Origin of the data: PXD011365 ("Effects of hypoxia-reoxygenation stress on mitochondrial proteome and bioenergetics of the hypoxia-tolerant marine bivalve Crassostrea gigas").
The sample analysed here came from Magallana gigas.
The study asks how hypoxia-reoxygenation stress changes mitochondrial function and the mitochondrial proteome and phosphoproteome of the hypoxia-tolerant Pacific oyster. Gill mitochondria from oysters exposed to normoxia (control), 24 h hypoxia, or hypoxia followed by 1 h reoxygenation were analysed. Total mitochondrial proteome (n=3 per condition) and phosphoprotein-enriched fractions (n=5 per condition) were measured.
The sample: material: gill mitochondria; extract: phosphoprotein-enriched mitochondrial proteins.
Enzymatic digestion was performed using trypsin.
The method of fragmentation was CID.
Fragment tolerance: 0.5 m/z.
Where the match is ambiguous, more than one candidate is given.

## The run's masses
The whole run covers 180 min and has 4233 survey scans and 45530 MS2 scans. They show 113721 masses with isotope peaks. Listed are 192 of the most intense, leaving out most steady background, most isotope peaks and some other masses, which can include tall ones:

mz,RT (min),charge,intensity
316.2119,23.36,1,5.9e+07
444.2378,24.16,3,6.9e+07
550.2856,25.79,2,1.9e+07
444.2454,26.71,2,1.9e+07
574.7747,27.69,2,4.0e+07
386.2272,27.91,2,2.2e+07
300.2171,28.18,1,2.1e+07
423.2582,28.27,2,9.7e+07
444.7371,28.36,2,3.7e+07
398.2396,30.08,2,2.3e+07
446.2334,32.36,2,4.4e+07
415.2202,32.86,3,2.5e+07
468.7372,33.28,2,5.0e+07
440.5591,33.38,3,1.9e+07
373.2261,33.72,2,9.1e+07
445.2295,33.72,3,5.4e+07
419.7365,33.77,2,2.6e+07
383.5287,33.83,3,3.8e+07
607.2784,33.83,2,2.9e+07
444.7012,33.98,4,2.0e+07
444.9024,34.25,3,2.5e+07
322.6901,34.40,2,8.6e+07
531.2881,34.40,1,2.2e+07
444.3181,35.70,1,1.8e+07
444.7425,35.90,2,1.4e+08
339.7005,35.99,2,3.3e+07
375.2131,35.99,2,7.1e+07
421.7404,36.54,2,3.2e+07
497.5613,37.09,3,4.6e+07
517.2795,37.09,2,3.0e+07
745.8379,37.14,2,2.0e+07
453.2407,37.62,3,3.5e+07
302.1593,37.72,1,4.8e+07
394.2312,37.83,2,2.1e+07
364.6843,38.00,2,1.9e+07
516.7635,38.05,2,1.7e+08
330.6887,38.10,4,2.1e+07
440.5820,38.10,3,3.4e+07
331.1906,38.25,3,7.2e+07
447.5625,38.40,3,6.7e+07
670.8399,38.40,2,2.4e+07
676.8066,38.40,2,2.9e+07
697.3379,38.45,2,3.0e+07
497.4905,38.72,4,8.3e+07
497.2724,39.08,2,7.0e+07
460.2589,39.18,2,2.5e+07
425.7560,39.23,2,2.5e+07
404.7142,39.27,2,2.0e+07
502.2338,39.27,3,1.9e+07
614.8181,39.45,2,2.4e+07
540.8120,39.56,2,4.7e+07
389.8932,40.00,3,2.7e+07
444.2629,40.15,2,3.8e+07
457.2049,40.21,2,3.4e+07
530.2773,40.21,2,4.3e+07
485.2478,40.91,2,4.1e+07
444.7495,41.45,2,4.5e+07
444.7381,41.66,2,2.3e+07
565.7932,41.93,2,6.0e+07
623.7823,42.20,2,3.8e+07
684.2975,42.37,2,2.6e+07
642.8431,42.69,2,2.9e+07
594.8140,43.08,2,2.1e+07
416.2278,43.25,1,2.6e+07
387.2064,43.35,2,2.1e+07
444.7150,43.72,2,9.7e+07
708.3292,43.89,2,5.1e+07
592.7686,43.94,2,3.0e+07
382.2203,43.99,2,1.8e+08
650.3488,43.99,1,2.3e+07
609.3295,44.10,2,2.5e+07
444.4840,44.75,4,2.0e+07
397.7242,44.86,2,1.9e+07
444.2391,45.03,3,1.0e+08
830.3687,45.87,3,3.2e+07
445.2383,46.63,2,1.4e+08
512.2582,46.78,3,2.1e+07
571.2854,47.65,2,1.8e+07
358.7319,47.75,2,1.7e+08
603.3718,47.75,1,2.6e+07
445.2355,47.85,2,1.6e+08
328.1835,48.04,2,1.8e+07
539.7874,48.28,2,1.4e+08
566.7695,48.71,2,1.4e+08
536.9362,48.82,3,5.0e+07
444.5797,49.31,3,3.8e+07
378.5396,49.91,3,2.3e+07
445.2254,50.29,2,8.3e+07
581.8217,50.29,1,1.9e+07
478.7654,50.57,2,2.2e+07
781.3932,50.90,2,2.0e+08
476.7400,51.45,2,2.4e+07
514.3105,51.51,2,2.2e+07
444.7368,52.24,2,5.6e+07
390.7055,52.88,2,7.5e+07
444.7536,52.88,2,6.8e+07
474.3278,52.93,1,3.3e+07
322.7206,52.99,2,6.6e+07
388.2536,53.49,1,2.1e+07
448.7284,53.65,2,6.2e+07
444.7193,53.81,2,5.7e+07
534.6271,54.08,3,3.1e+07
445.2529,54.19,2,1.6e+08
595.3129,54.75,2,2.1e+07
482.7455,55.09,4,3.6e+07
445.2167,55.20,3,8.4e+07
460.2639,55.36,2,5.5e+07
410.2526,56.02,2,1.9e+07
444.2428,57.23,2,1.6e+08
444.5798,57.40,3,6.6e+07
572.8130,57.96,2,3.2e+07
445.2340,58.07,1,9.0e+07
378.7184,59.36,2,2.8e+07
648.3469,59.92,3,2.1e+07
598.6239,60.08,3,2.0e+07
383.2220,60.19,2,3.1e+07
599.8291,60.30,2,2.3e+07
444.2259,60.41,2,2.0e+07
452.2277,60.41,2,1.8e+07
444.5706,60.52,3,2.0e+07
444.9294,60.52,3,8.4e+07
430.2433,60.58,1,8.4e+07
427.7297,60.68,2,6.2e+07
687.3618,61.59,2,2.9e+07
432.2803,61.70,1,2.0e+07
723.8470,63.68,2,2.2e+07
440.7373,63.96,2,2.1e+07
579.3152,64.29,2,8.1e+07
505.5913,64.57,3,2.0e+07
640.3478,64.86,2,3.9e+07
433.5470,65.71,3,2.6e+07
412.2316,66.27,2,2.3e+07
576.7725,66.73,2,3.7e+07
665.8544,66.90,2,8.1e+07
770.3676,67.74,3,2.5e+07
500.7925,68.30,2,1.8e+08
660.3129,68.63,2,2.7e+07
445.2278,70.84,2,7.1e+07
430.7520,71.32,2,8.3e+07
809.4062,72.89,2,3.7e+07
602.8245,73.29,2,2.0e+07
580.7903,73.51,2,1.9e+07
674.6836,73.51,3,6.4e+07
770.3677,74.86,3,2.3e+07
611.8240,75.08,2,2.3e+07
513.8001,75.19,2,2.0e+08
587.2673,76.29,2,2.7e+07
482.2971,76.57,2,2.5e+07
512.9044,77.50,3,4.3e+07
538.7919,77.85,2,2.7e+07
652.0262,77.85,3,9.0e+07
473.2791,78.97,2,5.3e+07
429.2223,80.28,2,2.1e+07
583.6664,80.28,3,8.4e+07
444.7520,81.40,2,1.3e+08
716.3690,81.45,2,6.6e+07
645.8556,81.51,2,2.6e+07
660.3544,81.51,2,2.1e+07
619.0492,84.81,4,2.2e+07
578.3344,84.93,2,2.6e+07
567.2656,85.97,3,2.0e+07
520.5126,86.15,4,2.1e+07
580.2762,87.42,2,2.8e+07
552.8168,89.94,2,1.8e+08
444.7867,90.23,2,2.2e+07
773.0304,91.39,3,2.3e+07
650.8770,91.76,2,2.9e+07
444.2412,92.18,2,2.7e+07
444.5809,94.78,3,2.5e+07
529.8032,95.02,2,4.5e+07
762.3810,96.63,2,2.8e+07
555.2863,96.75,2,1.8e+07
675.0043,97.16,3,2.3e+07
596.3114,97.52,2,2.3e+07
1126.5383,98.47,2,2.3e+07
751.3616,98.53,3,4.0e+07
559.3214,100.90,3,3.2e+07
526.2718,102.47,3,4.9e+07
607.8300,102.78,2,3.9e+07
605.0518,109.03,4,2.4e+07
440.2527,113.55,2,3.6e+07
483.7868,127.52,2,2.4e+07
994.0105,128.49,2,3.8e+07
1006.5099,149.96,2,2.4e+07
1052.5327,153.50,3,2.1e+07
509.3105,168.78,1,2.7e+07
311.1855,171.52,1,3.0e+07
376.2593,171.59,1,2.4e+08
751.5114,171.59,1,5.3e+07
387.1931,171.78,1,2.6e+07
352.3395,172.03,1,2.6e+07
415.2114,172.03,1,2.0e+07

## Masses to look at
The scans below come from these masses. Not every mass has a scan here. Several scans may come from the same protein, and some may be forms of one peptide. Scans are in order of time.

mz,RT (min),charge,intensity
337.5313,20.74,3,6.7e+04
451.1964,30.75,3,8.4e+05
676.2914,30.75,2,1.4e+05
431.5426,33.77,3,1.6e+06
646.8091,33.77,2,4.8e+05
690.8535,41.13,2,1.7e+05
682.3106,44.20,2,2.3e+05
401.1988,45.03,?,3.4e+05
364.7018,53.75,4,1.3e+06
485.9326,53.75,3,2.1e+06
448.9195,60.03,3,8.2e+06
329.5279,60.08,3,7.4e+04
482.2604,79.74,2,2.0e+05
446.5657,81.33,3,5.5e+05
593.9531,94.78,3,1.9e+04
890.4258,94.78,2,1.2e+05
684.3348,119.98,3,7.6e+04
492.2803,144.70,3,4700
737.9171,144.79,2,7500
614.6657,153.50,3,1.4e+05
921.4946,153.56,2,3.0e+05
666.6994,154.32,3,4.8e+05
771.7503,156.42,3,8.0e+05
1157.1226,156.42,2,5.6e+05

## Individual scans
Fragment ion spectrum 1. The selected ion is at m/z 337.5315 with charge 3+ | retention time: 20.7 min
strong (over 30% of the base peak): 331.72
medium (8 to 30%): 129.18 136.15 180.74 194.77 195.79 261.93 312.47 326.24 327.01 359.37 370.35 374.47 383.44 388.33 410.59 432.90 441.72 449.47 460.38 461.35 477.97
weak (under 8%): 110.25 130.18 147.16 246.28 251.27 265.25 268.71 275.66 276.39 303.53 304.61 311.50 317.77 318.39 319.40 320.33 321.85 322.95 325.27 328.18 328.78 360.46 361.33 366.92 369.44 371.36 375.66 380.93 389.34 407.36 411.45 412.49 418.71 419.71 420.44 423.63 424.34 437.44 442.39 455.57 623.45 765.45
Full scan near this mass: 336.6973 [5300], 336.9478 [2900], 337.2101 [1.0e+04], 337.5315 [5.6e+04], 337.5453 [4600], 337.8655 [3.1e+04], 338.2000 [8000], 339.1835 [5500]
Candidates, best first: {"HLHYTIVK": "99%"}
Protein: Alpha-1,4 glucan phosphorylase (CGI_10016530, K1Q948, Magallana gigas)
Fragment ions: {"precursor-H2O+++": 331.72, "b3-H2O": 370.35, "b7++": 432.90, "y5++": 312.47, "b6-H2O++": 374.47, "y4": 460.38, "b6++": 383.44, "b3": 388.33, "b3++": 194.77, "immonium Y": 136.15, "b5++": 327.01, "y1-H2O": 129.18, "y3": 359.37, "y1": 147.16, "y7++": 437.44, "b4++": 276.39, "b6": 765.45, "y2": 246.28, "y5": 623.45, "b3-H2O M+1": 371.36, "b2": 251.27, "y6++": 380.93, "b3 M+1": 389.34}

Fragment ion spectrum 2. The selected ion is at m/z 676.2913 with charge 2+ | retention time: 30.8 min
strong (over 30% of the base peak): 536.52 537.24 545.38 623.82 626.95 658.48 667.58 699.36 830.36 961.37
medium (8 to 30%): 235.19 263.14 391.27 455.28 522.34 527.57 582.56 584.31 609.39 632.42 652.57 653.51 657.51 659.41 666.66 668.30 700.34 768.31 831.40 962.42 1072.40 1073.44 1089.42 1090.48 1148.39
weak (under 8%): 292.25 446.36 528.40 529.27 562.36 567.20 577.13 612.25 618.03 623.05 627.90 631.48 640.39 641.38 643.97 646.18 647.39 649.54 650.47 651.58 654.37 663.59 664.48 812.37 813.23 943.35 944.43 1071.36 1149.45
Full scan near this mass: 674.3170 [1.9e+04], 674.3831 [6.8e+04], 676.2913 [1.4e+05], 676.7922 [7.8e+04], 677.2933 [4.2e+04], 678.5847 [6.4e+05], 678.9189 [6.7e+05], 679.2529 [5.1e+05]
Candidates, best first: {"VYQMMDENHGK": "99%"}
Protein: Cytochrome c oxidase subunit 6A1, mitochondrial (CGI_10008574, K1QFF1, Magallana gigas)
Fragment ions: {"precursor-H2O++": 667.58, "y8": 961.37, "y7": 830.36, "y10++": 626.95, "y9++": 545.38, "y6": 699.36, "b3": 391.27, "y5": 584.31, "y8 M+1": 962.42, "y7 M+1": 831.40, "y9": 1089.42, "y9-NH3": 1072.40, "b6": 768.31, "a2": 235.19, "b2": 263.14, "b4": 522.34, "b9": 1148.39, "y9 M+1": 1090.48, "y9-NH3 M+1": 1073.44, "y6 M+1": 700.34, "y4": 455.28, "y9-H2O": 1071.36, "y8-H2O": 943.35, "y7-NH3": 813.23, "b9 M+1": 1149.45, "y7-H2O": 812.37, "y5-NH3": 567.20}

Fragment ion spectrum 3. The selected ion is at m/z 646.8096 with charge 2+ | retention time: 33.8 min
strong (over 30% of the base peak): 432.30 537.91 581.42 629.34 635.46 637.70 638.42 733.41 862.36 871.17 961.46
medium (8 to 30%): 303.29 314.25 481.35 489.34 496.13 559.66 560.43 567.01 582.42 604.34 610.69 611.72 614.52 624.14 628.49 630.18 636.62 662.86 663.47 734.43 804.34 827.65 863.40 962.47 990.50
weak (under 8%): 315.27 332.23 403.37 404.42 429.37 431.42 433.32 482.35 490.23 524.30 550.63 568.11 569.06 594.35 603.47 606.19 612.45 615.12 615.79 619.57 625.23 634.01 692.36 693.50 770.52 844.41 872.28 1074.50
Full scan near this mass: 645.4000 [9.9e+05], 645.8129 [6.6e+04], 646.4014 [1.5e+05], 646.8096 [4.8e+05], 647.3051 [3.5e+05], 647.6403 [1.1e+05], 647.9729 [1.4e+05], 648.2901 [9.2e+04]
Candidates, best first: {"MSIVEEDGEKR": "99%"}
Protein: Alpha-1,4 glucan phosphorylase (CGI_10016530, K1Q948, Magallana gigas)
Fragment ions: {"y7": 862.36, "precursor-H2O++": 637.70, "y8": 961.46, "y9++": 537.91, "y10++": 581.42, "y6": 733.41, "y3": 432.30, "y8++": 481.35, "y7 M+1": 863.40, "y4": 489.34, "b3-H2O": 314.25, "y2": 303.29, "y5": 604.34, "y8 M+1": 962.47, "b9": 990.50, "y6 M+1": 734.43, "b7": 804.34, "y3 M+1": 433.32, "b3": 332.23, "b4": 431.42, "y9": 1074.50, "y4 M+1": 490.23, "a4": 403.37}

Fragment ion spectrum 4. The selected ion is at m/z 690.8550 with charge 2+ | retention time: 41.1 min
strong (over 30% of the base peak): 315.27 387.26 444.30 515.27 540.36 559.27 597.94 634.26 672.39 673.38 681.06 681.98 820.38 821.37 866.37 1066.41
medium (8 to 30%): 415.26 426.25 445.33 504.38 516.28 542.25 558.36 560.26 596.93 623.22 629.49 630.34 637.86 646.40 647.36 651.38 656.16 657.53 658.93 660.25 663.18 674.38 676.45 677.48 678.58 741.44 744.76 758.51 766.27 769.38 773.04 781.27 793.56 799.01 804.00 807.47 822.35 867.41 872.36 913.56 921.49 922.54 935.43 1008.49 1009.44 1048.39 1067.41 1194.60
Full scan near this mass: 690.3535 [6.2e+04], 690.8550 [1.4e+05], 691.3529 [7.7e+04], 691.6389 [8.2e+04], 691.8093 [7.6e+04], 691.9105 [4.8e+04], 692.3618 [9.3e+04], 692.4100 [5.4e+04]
Candidates, best first: {"SVDASYKDSLPAK": "99%"}
Protein: Cytochrome c oxidase subunit 6A1, mitochondrial (CGI_10008574, K1QFF1, Magallana gigas)
Fragment ions: {"precursor-H2O++": 681.98, "y11++": 597.94, "y3": 315.27, "y10++": 540.36, "b8": 866.37, "y5": 515.27, "b10": 1066.41, "y6": 630.34, "y8": 921.49, "y9": 1008.49, "y7": 758.51, "y11": 1194.60, "b10-H2O": 1048.39, "y5 M+1": 516.28, "b9-H2O": 935.43, "y8 M+1": 922.54, "y7-NH3": 741.44, "b10 M+1": 1067.41, "b8 M+1": 867.41, "b6": 623.22, "y9 M+1": 1009.44}

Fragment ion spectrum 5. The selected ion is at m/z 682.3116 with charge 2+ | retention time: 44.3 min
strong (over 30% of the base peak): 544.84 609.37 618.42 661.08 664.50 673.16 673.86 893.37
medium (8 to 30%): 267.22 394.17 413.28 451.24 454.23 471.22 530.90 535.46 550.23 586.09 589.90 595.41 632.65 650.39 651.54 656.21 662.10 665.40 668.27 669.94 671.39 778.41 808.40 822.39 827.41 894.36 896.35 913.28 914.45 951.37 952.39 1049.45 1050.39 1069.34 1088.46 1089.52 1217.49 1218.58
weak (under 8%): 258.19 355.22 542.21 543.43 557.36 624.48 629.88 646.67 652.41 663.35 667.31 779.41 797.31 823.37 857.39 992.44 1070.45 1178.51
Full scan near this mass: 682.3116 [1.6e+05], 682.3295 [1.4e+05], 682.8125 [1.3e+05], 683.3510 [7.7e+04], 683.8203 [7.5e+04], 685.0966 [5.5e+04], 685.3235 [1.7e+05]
Candidates, best first: {"ANEGVDVEVGSC(cam)K": "99%"}
Protein: sphingomyelin phosphodiesterase (A0A8W8LEC9, Magallana gigas)
Fragment ions: {"precursor-H2O++": 673.16, "y8": 893.37, "y4": 451.24, "y8 M+1": 894.36, "y11++": 589.90, "y10": 1049.45, "y5": 550.23, "y7": 778.41, "b12": 1217.49, "b5-NH3": 454.23, "b5": 471.22, "y3": 394.17, "b12 M+1": 1218.58, "b9-NH3": 896.35, "b7-NH3": 668.27, "b6": 586.09, "y10 M+1": 1050.39, "b9": 913.28, "y7 M+1": 779.41, "b4-NH3": 355.22, "b7-H2O": 667.31, "y11": 1178.51, "y12++": 646.67, "y9": 992.44, "b8-NH3": 797.31}

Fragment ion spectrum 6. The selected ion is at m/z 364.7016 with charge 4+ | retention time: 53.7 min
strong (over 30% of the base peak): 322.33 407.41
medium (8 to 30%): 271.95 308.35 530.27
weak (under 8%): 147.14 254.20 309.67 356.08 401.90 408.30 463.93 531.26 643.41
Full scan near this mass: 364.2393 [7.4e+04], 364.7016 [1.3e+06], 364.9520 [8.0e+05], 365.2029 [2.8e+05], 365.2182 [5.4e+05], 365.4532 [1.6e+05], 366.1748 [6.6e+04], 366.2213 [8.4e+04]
Candidates, best first: {"RPEFIPYQHLR": "90%"}
Protein: Cytochrome c oxidase subunit 6A1, mitochondrial (CGI_10008574, K1QFF1, Magallana gigas)
Fragment ions: {"y6++": 407.41, "b5++": 322.33, "b4": 530.27, "y6+++": 271.95, "b4 M+1": 531.26, "b5": 643.41, "b2": 254.20}

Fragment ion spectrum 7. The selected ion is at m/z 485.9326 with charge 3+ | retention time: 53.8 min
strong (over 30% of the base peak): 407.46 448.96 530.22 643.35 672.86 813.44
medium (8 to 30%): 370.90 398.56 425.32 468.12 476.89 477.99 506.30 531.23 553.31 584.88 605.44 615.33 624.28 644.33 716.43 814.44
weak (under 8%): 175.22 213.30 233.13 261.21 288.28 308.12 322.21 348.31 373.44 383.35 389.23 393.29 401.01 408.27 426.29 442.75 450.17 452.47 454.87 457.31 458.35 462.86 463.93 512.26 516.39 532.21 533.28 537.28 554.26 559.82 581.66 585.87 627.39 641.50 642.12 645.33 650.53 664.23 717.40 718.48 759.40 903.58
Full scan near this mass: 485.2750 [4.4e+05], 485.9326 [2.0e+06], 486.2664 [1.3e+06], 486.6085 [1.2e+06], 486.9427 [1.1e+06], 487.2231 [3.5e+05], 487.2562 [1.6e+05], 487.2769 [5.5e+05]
The same neutral mass as scan 6, in a different charge state and at about the same time. Shared peaks include that scan's b4, b5, b5++ and y6++.
Candidates, best first: {"RPEFIPYQHLR": "99%"}
Protein: Cytochrome c oxidase subunit 6A1, mitochondrial (CGI_10008574, K1QFF1, Magallana gigas)
Fragment ions: {"y6++": 407.46, "b5": 643.35, "b4": 530.22, "y6": 813.44, "y3": 425.32, "b5 M+1": 644.33, "y4": 553.31, "b4 M+1": 531.23, "y6 M+1": 814.44, "y5": 716.43, "b6++": 370.90, "b9++": 584.88, "y4 M+1": 554.26, "y7++": 463.93, "y10++": 650.53, "b5++": 322.21, "y2": 288.28, "y3 M+1": 426.29, "b7": 903.58, "b8++": 516.39, "b3": 383.35, "y1": 175.22, "y5 M+1": 717.40, "y8++": 537.28, "b4-H2O": 512.26}

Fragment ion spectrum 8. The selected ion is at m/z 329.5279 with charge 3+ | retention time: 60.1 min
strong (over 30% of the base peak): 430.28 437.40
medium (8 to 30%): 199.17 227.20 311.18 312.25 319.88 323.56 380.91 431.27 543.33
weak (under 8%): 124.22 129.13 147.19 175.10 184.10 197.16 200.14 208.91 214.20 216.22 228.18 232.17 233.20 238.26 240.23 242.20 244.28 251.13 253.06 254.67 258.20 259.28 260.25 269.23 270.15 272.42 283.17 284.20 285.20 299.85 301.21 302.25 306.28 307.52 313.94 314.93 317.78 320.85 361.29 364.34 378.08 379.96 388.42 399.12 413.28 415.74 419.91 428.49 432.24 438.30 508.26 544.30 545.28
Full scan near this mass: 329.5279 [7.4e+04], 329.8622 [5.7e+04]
Candidates, best first: {"ILHDFTLK": "99%"}
Protein: Cytochrome P450 4V2 (A0A8W8M9Q7, Magallana gigas)
Fragment ions: {"y7++": 437.40, "b2": 227.20, "a2": 199.17, "precursor-H2O+++": 323.56, "y6++": 380.91, "y5++": 312.25, "y3": 361.29, "y2": 260.25, "y4": 508.26, "y1": 147.19}

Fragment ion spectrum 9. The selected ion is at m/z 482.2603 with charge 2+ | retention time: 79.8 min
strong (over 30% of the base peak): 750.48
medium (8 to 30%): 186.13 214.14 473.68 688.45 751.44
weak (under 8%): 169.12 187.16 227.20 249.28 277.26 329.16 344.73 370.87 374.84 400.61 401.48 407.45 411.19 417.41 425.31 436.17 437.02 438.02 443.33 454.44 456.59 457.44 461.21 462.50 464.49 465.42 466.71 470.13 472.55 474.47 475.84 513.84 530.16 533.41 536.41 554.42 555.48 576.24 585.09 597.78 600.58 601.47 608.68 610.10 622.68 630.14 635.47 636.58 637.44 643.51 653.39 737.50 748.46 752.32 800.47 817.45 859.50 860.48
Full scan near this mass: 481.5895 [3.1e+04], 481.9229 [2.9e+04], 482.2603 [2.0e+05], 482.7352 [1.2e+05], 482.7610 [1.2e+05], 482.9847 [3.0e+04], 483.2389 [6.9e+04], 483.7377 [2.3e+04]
Candidates, best first: {"NVDFELVK": "95%"}
Protein: DZIP3-like HEPN domain-containing protein (A0A8W8JWZ3, Magallana gigas)
Fragment ions: {"y6": 750.48, "y6 M+1": 751.44, "a2": 186.13, "b2": 214.14, "y5": 635.47, "y7++": 425.31, "b7": 817.45, "b3": 329.16, "y5 M+1": 636.58}

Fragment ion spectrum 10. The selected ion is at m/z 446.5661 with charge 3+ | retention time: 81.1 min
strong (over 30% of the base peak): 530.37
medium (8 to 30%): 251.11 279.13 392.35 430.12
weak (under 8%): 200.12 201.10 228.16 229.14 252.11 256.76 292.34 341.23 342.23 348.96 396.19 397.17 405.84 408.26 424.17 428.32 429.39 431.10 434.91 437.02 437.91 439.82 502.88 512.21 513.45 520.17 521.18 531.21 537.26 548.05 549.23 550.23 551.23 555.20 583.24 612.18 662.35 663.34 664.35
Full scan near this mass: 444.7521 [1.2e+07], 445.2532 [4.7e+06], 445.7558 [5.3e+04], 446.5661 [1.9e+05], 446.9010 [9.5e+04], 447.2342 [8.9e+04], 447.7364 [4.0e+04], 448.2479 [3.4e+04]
Candidates, best first: {"DYYLSLAHTVR": "99%"}
Protein: Alpha-1,4 glucan phosphorylase (CGI_10016530, K1Q948, Magallana gigas)
Fragment ions: {"y9++": 530.37, "a2": 251.11, "b2": 279.13, "y7++": 392.35, "y6++": 348.96, "b3-H2O": 424.17}

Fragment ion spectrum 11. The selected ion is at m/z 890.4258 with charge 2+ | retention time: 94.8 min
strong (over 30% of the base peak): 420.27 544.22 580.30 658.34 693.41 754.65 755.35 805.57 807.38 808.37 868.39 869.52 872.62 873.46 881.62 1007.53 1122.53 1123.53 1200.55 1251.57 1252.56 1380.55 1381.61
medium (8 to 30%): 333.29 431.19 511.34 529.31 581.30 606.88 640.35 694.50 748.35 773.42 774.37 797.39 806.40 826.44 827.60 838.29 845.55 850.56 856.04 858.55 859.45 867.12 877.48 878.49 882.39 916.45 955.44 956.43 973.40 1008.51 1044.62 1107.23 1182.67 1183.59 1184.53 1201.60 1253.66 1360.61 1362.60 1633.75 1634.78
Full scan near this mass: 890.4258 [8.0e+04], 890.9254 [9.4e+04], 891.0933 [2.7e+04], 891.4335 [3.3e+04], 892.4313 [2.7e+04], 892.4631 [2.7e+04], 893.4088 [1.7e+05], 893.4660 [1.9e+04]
Candidates, best first: {"GLTGAEEDISNLC(cam)SSVK": "99%"}
Protein: sphingomyelin phosphodiesterase (A0A8W8LEC9, Magallana gigas)
Fragment ions: {"y15++": 805.57, "y5": 580.30, "precursor-H2O++": 881.62, "y10": 1122.53, "b9-H2O": 868.39, "y7": 807.38, "y11": 1251.57, "y9": 1007.53, "b12": 1200.55, "y12": 1380.55, "y10 M+1": 1123.53, "b9-H2O M+1": 869.52, "b7": 658.34, "y11 M+1": 1252.56, "y4": 420.27, "y7 M+1": 808.37, "y6": 693.41, "y12 M+1": 1381.61, "b12-NH3": 1183.59, "b12-NH3 M+1": 1184.53, "b8": 773.42, "b10": 973.40, "b12 M+1": 1201.60, "b13": 1360.61, "b7-H2O": 640.35, "y8-NH3": 877.48, "y5 M+1": 581.30, "b16": 1633.75, "b16 M+1": 1634.78, "y6 M+1": 694.50, "y9 M+1": 1008.51, "y12-H2O": 1362.60, "b6-H2O": 511.34, "b6": 529.31, "b10-H2O": 955.44, "y3": 333.29}

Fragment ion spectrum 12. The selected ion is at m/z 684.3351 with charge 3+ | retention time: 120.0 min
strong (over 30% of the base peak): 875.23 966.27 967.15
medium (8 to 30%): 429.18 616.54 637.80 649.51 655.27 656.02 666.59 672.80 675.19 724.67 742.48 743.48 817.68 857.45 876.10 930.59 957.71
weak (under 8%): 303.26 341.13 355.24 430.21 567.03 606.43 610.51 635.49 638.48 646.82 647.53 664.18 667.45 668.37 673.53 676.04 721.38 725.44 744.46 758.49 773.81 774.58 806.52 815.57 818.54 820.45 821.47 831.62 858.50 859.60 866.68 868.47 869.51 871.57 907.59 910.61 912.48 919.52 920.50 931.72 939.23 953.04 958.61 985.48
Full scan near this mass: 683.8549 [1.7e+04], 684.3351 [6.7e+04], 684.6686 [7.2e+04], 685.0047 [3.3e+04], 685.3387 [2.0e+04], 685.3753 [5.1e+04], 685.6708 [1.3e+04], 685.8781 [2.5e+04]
Candidates, best first: {"C(pam)QDSVSEVFKDPLQWAK": "90%"}
Protein: Alpha-1,4 glucan phosphorylase (CGI_10016530, K1Q948, Magallana gigas)
Fragment ions: {"y15++": 875.23, "y6": 742.48, "y14++": 817.68, "y7++": 429.18, "y12++": 724.67, "b11++": 655.27, "y7": 857.45, "y6 M+1": 743.48, "y10++": 616.54, "b8": 919.52, "y7 M+1": 858.50, "b16++": 953.04, "b7": 820.45, "b2": 303.26, "y8": 985.48}

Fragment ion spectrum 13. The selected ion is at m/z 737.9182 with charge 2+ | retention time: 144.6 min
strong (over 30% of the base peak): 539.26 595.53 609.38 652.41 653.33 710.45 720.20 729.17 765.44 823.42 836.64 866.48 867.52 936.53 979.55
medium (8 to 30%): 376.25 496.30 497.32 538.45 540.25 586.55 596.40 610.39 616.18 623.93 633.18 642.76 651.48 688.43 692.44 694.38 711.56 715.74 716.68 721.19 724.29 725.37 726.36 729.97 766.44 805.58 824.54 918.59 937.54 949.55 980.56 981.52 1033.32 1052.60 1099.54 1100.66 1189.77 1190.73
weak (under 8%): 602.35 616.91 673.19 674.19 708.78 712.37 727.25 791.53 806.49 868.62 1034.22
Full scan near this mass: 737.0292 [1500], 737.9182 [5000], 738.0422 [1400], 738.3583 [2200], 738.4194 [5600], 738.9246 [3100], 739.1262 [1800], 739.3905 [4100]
Candidates, best first: {"LGDPILTLLYSNR": "99%"}
Protein: DZIP3-like HEPN domain-containing protein (A0A8W8JWZ3, Magallana gigas) (or a close relative)
Fragment ions: {"precursor-H2O++": 729.17, "y4": 539.26, "y10++": 595.53, "y5": 652.41, "y7": 866.48, "b6": 609.38, "b8": 823.42, "b9": 936.53, "b7": 710.45, "y8": 979.55, "y6": 765.44, "y7 M+1": 867.52, "y5 M+1": 653.33, "b5": 496.30, "y4 M+1": 540.25, "y3": 376.25, "b9 M+1": 937.54, "y8 M+1": 980.56, "y6 M+1": 766.44, "b10": 1099.54, "b7 M+1": 711.56, "b8 M+1": 824.54, "b6 M+1": 610.39, "b10 M+1": 1100.66, "b8-H2O": 805.58, "y10": 1189.77, "b7-H2O": 692.44, "y10 M+1": 1190.73, "b9-H2O": 918.59, "b5 M+1": 497.32}

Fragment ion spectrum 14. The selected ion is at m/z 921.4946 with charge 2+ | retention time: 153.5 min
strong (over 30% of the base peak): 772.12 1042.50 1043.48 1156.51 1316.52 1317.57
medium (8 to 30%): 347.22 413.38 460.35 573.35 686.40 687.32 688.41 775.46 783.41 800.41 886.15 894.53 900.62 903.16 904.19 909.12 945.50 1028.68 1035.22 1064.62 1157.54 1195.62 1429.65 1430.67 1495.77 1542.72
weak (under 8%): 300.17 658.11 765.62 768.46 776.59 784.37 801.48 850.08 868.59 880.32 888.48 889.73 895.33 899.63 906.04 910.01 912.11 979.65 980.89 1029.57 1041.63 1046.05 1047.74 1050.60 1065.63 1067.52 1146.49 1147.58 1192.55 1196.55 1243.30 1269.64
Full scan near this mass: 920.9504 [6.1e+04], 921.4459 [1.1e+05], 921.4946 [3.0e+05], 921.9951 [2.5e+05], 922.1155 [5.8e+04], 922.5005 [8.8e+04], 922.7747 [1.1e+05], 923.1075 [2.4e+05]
Candidates, best first: {"WLLLC(cam)NPGLSDIIAEK": "99%"}
Protein: Alpha-1,4 glucan phosphorylase (CGI_10016530, K1Q948, Magallana gigas)
Fragment ions: {"y10": 1042.50, "y12": 1316.52, "y11": 1156.51, "y14++": 772.12, "y10 M+1": 1043.48, "y12 M+1": 1317.57, "b6-NH3": 783.41, "y13": 1429.65, "y11 M+1": 1157.54, "y7": 775.46, "b3": 413.38, "y14": 1542.72, "b6": 800.41, "y9": 945.50, "y5": 573.35, "y3": 347.22, "y13 M+1": 1430.67, "b5": 686.40, "y4": 460.35, "b13": 1495.77, "y7 M+1": 776.59, "b9": 1067.52, "b7-NH3": 880.32, "y8": 888.48, "b2": 300.17, "b9-NH3": 1050.60, "b6-NH3 M+1": 784.37, "b6 M+1": 801.48, "b11": 1269.64}

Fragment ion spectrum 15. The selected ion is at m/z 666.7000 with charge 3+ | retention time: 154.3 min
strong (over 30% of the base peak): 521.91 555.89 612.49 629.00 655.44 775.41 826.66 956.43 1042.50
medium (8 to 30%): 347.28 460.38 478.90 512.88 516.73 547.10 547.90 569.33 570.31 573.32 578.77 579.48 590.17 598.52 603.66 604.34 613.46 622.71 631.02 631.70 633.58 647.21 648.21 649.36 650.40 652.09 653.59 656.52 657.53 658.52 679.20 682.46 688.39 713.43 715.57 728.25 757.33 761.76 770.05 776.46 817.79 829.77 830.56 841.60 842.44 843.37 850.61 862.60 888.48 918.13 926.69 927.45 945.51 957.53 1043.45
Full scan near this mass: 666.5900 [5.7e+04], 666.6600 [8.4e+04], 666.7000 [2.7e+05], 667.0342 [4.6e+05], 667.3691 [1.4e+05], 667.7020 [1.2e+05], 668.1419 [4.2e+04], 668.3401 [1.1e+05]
Against scan 14, the neutral mass is about 156.10 Da heavier. Shared peaks include that scan's y3, y4, y5, y7, y8, y9 and y10. Shifted by that mass: scan 14's b3 to 569.33 (b4 here), b5 to 842.44 (b6 here), b6 to 956.43 (b7 here).
Candidates, best first: {"RWLLLC(cam)NPGLSDIIAEK": "99%"}
Protein: Alpha-1,4 glucan phosphorylase (CGI_10016530, K1Q948, Magallana gigas)
Fragment ions: {"y10++": 521.91, "y7": 775.41, "b10++": 612.49, "b7": 956.43, "y10": 1042.50, "b9++": 555.89, "b14++": 826.66, "b16++": 926.69, "y6": 688.39, "y7 M+1": 776.46, "b5": 682.46, "b6": 842.44, "b7 M+1": 957.53, "y10 M+1": 1043.45, "b13++": 770.05, "y8": 888.48, "b4": 569.33, "b12++": 713.43, "b7++": 478.90, "y11++": 578.77, "y9": 945.51, "y5": 573.32, "y3": 347.28, "b6 M+1": 843.37, "y13++": 715.57, "y4": 460.38}

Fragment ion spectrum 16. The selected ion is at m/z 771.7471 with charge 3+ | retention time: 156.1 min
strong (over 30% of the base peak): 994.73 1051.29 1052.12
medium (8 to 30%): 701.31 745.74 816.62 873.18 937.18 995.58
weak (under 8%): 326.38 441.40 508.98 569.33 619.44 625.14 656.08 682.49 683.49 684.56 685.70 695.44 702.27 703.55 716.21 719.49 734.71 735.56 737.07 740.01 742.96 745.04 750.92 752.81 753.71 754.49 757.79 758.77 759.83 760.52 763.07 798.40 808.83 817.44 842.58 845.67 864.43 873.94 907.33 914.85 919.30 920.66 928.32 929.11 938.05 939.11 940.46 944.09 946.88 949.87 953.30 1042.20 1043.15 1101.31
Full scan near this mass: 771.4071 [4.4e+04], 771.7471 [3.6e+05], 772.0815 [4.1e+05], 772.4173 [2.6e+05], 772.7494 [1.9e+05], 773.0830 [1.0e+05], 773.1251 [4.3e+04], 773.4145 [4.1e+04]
Candidates, best first: {"LVLDQLYTGFFSPDKPGLFR": "99%"}
Protein: Alpha-1,4 glucan phosphorylase (CGI_10016530, K1Q948, Magallana gigas)
Fragment ions: {"y18++": 1051.29, "y17++": 994.73, "y14++": 816.62, "y18+++": 701.31, "y15++": 873.18, "y16++": 937.18, "b6": 682.49, "y18-H2O++": 1042.20, "y9++": 508.98, "y11++": 656.08, "b5": 569.33, "b6 M+1": 683.49}

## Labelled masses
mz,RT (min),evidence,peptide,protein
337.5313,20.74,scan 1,HLHYTIVK,"Alpha-1,4 glucan phosphorylase (K1Q948)"
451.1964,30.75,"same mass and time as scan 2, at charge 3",VYQMMDENHGK,"Cytochrome c oxidase subunit 6A1, mitochondrial (K1QFF1)"
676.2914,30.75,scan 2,VYQMMDENHGK,"Cytochrome c oxidase subunit 6A1, mitochondrial (K1QFF1)"
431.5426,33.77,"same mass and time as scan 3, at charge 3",MSIVEEDGEKR,"Alpha-1,4 glucan phosphorylase (K1Q948)"
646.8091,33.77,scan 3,MSIVEEDGEKR,"Alpha-1,4 glucan phosphorylase (K1Q948)"
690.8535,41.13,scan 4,SVDASYKDSLPAK,"Cytochrome c oxidase subunit 6A1, mitochondrial (K1QFF1)"
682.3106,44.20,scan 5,ANEGVDVEVGSC(cam)K,sphingomyelin phosphodiesterase (A0A8W8LEC9)
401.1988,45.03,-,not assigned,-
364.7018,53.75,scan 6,RPEFIPYQHLR,"Cytochrome c oxidase subunit 6A1, mitochondrial (K1QFF1)"
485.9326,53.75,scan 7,RPEFIPYQHLR,"Cytochrome c oxidase subunit 6A1, mitochondrial (K1QFF1)"
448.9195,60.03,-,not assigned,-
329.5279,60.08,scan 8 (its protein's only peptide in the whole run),ILHDFTLK,Cytochrome P450 4V2 (A0A8W8M9Q7) (rests on one peptide)
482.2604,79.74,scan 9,NVDFELVK,DZIP3-like HEPN domain-containing protein (A0A8W8JWZ3)
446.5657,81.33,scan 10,DYYLSLAHTVR,"Alpha-1,4 glucan phosphorylase (K1Q948)"
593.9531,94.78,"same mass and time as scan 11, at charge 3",GLTGAEEDISNLC(cam)SSVK,sphingomyelin phosphodiesterase (A0A8W8LEC9)
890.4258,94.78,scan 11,GLTGAEEDISNLC(cam)SSVK,sphingomyelin phosphodiesterase (A0A8W8LEC9)
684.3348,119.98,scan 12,C(pam)QDSVSEVFKDPLQWAK,"Alpha-1,4 glucan phosphorylase (K1Q948)"
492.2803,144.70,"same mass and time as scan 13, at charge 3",LGDPILTLLYSNR,DZIP3-like HEPN domain-containing protein (A0A8W8JWZ3) (or a close relative)
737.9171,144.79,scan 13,LGDPILTLLYSNR,DZIP3-like HEPN domain-containing protein (A0A8W8JWZ3) (or a close relative)
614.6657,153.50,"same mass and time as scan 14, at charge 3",WLLLC(cam)NPGLSDIIAEK,"Alpha-1,4 glucan phosphorylase (K1Q948)"
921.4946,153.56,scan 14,WLLLC(cam)NPGLSDIIAEK,"Alpha-1,4 glucan phosphorylase (K1Q948)"
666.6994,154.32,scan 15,RWLLLC(cam)NPGLSDIIAEK,"Alpha-1,4 glucan phosphorylase (K1Q948)"
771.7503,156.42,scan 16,LVLDQLYTGFFSPDKPGLFR,"Alpha-1,4 glucan phosphorylase (K1Q948)"
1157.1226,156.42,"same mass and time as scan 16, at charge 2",LVLDQLYTGFFSPDKPGLFR,"Alpha-1,4 glucan phosphorylase (K1Q948)"

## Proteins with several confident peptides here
- Scans 1, 3, 10, 12, 14, 15 and 16: 7 peptides of Alpha-1,4 glucan phosphorylase (CGI_10016530, K1Q948, Magallana gigas). These scans cover residues 37-44, 53-63, 431-441, 493-509, 788-807 and 831-847 of its 900 residues.
- Scans 2, 4, 6 and 7: 3 peptides of Cytochrome c oxidase subunit 6A1, mitochondrial (CGI_10008574, K1QFF1, Magallana gigas). These scans cover residues 22-34 and 62-83 of its 130 residues.
- Scans 5 and 11: 2 peptides of sphingomyelin phosphodiesterase (A0A8W8LEC9, Magallana gigas). These scans cover residues 246-258 and 385-401 of its 407 residues.
- Scans 9 and 13: 2 peptides of DZIP3-like HEPN domain-containing protein (A0A8W8JWZ3, Magallana gigas). These scans cover residues 306-313 and 323-335 of its 526 residues. 1 of the peptides could also come from a close relative.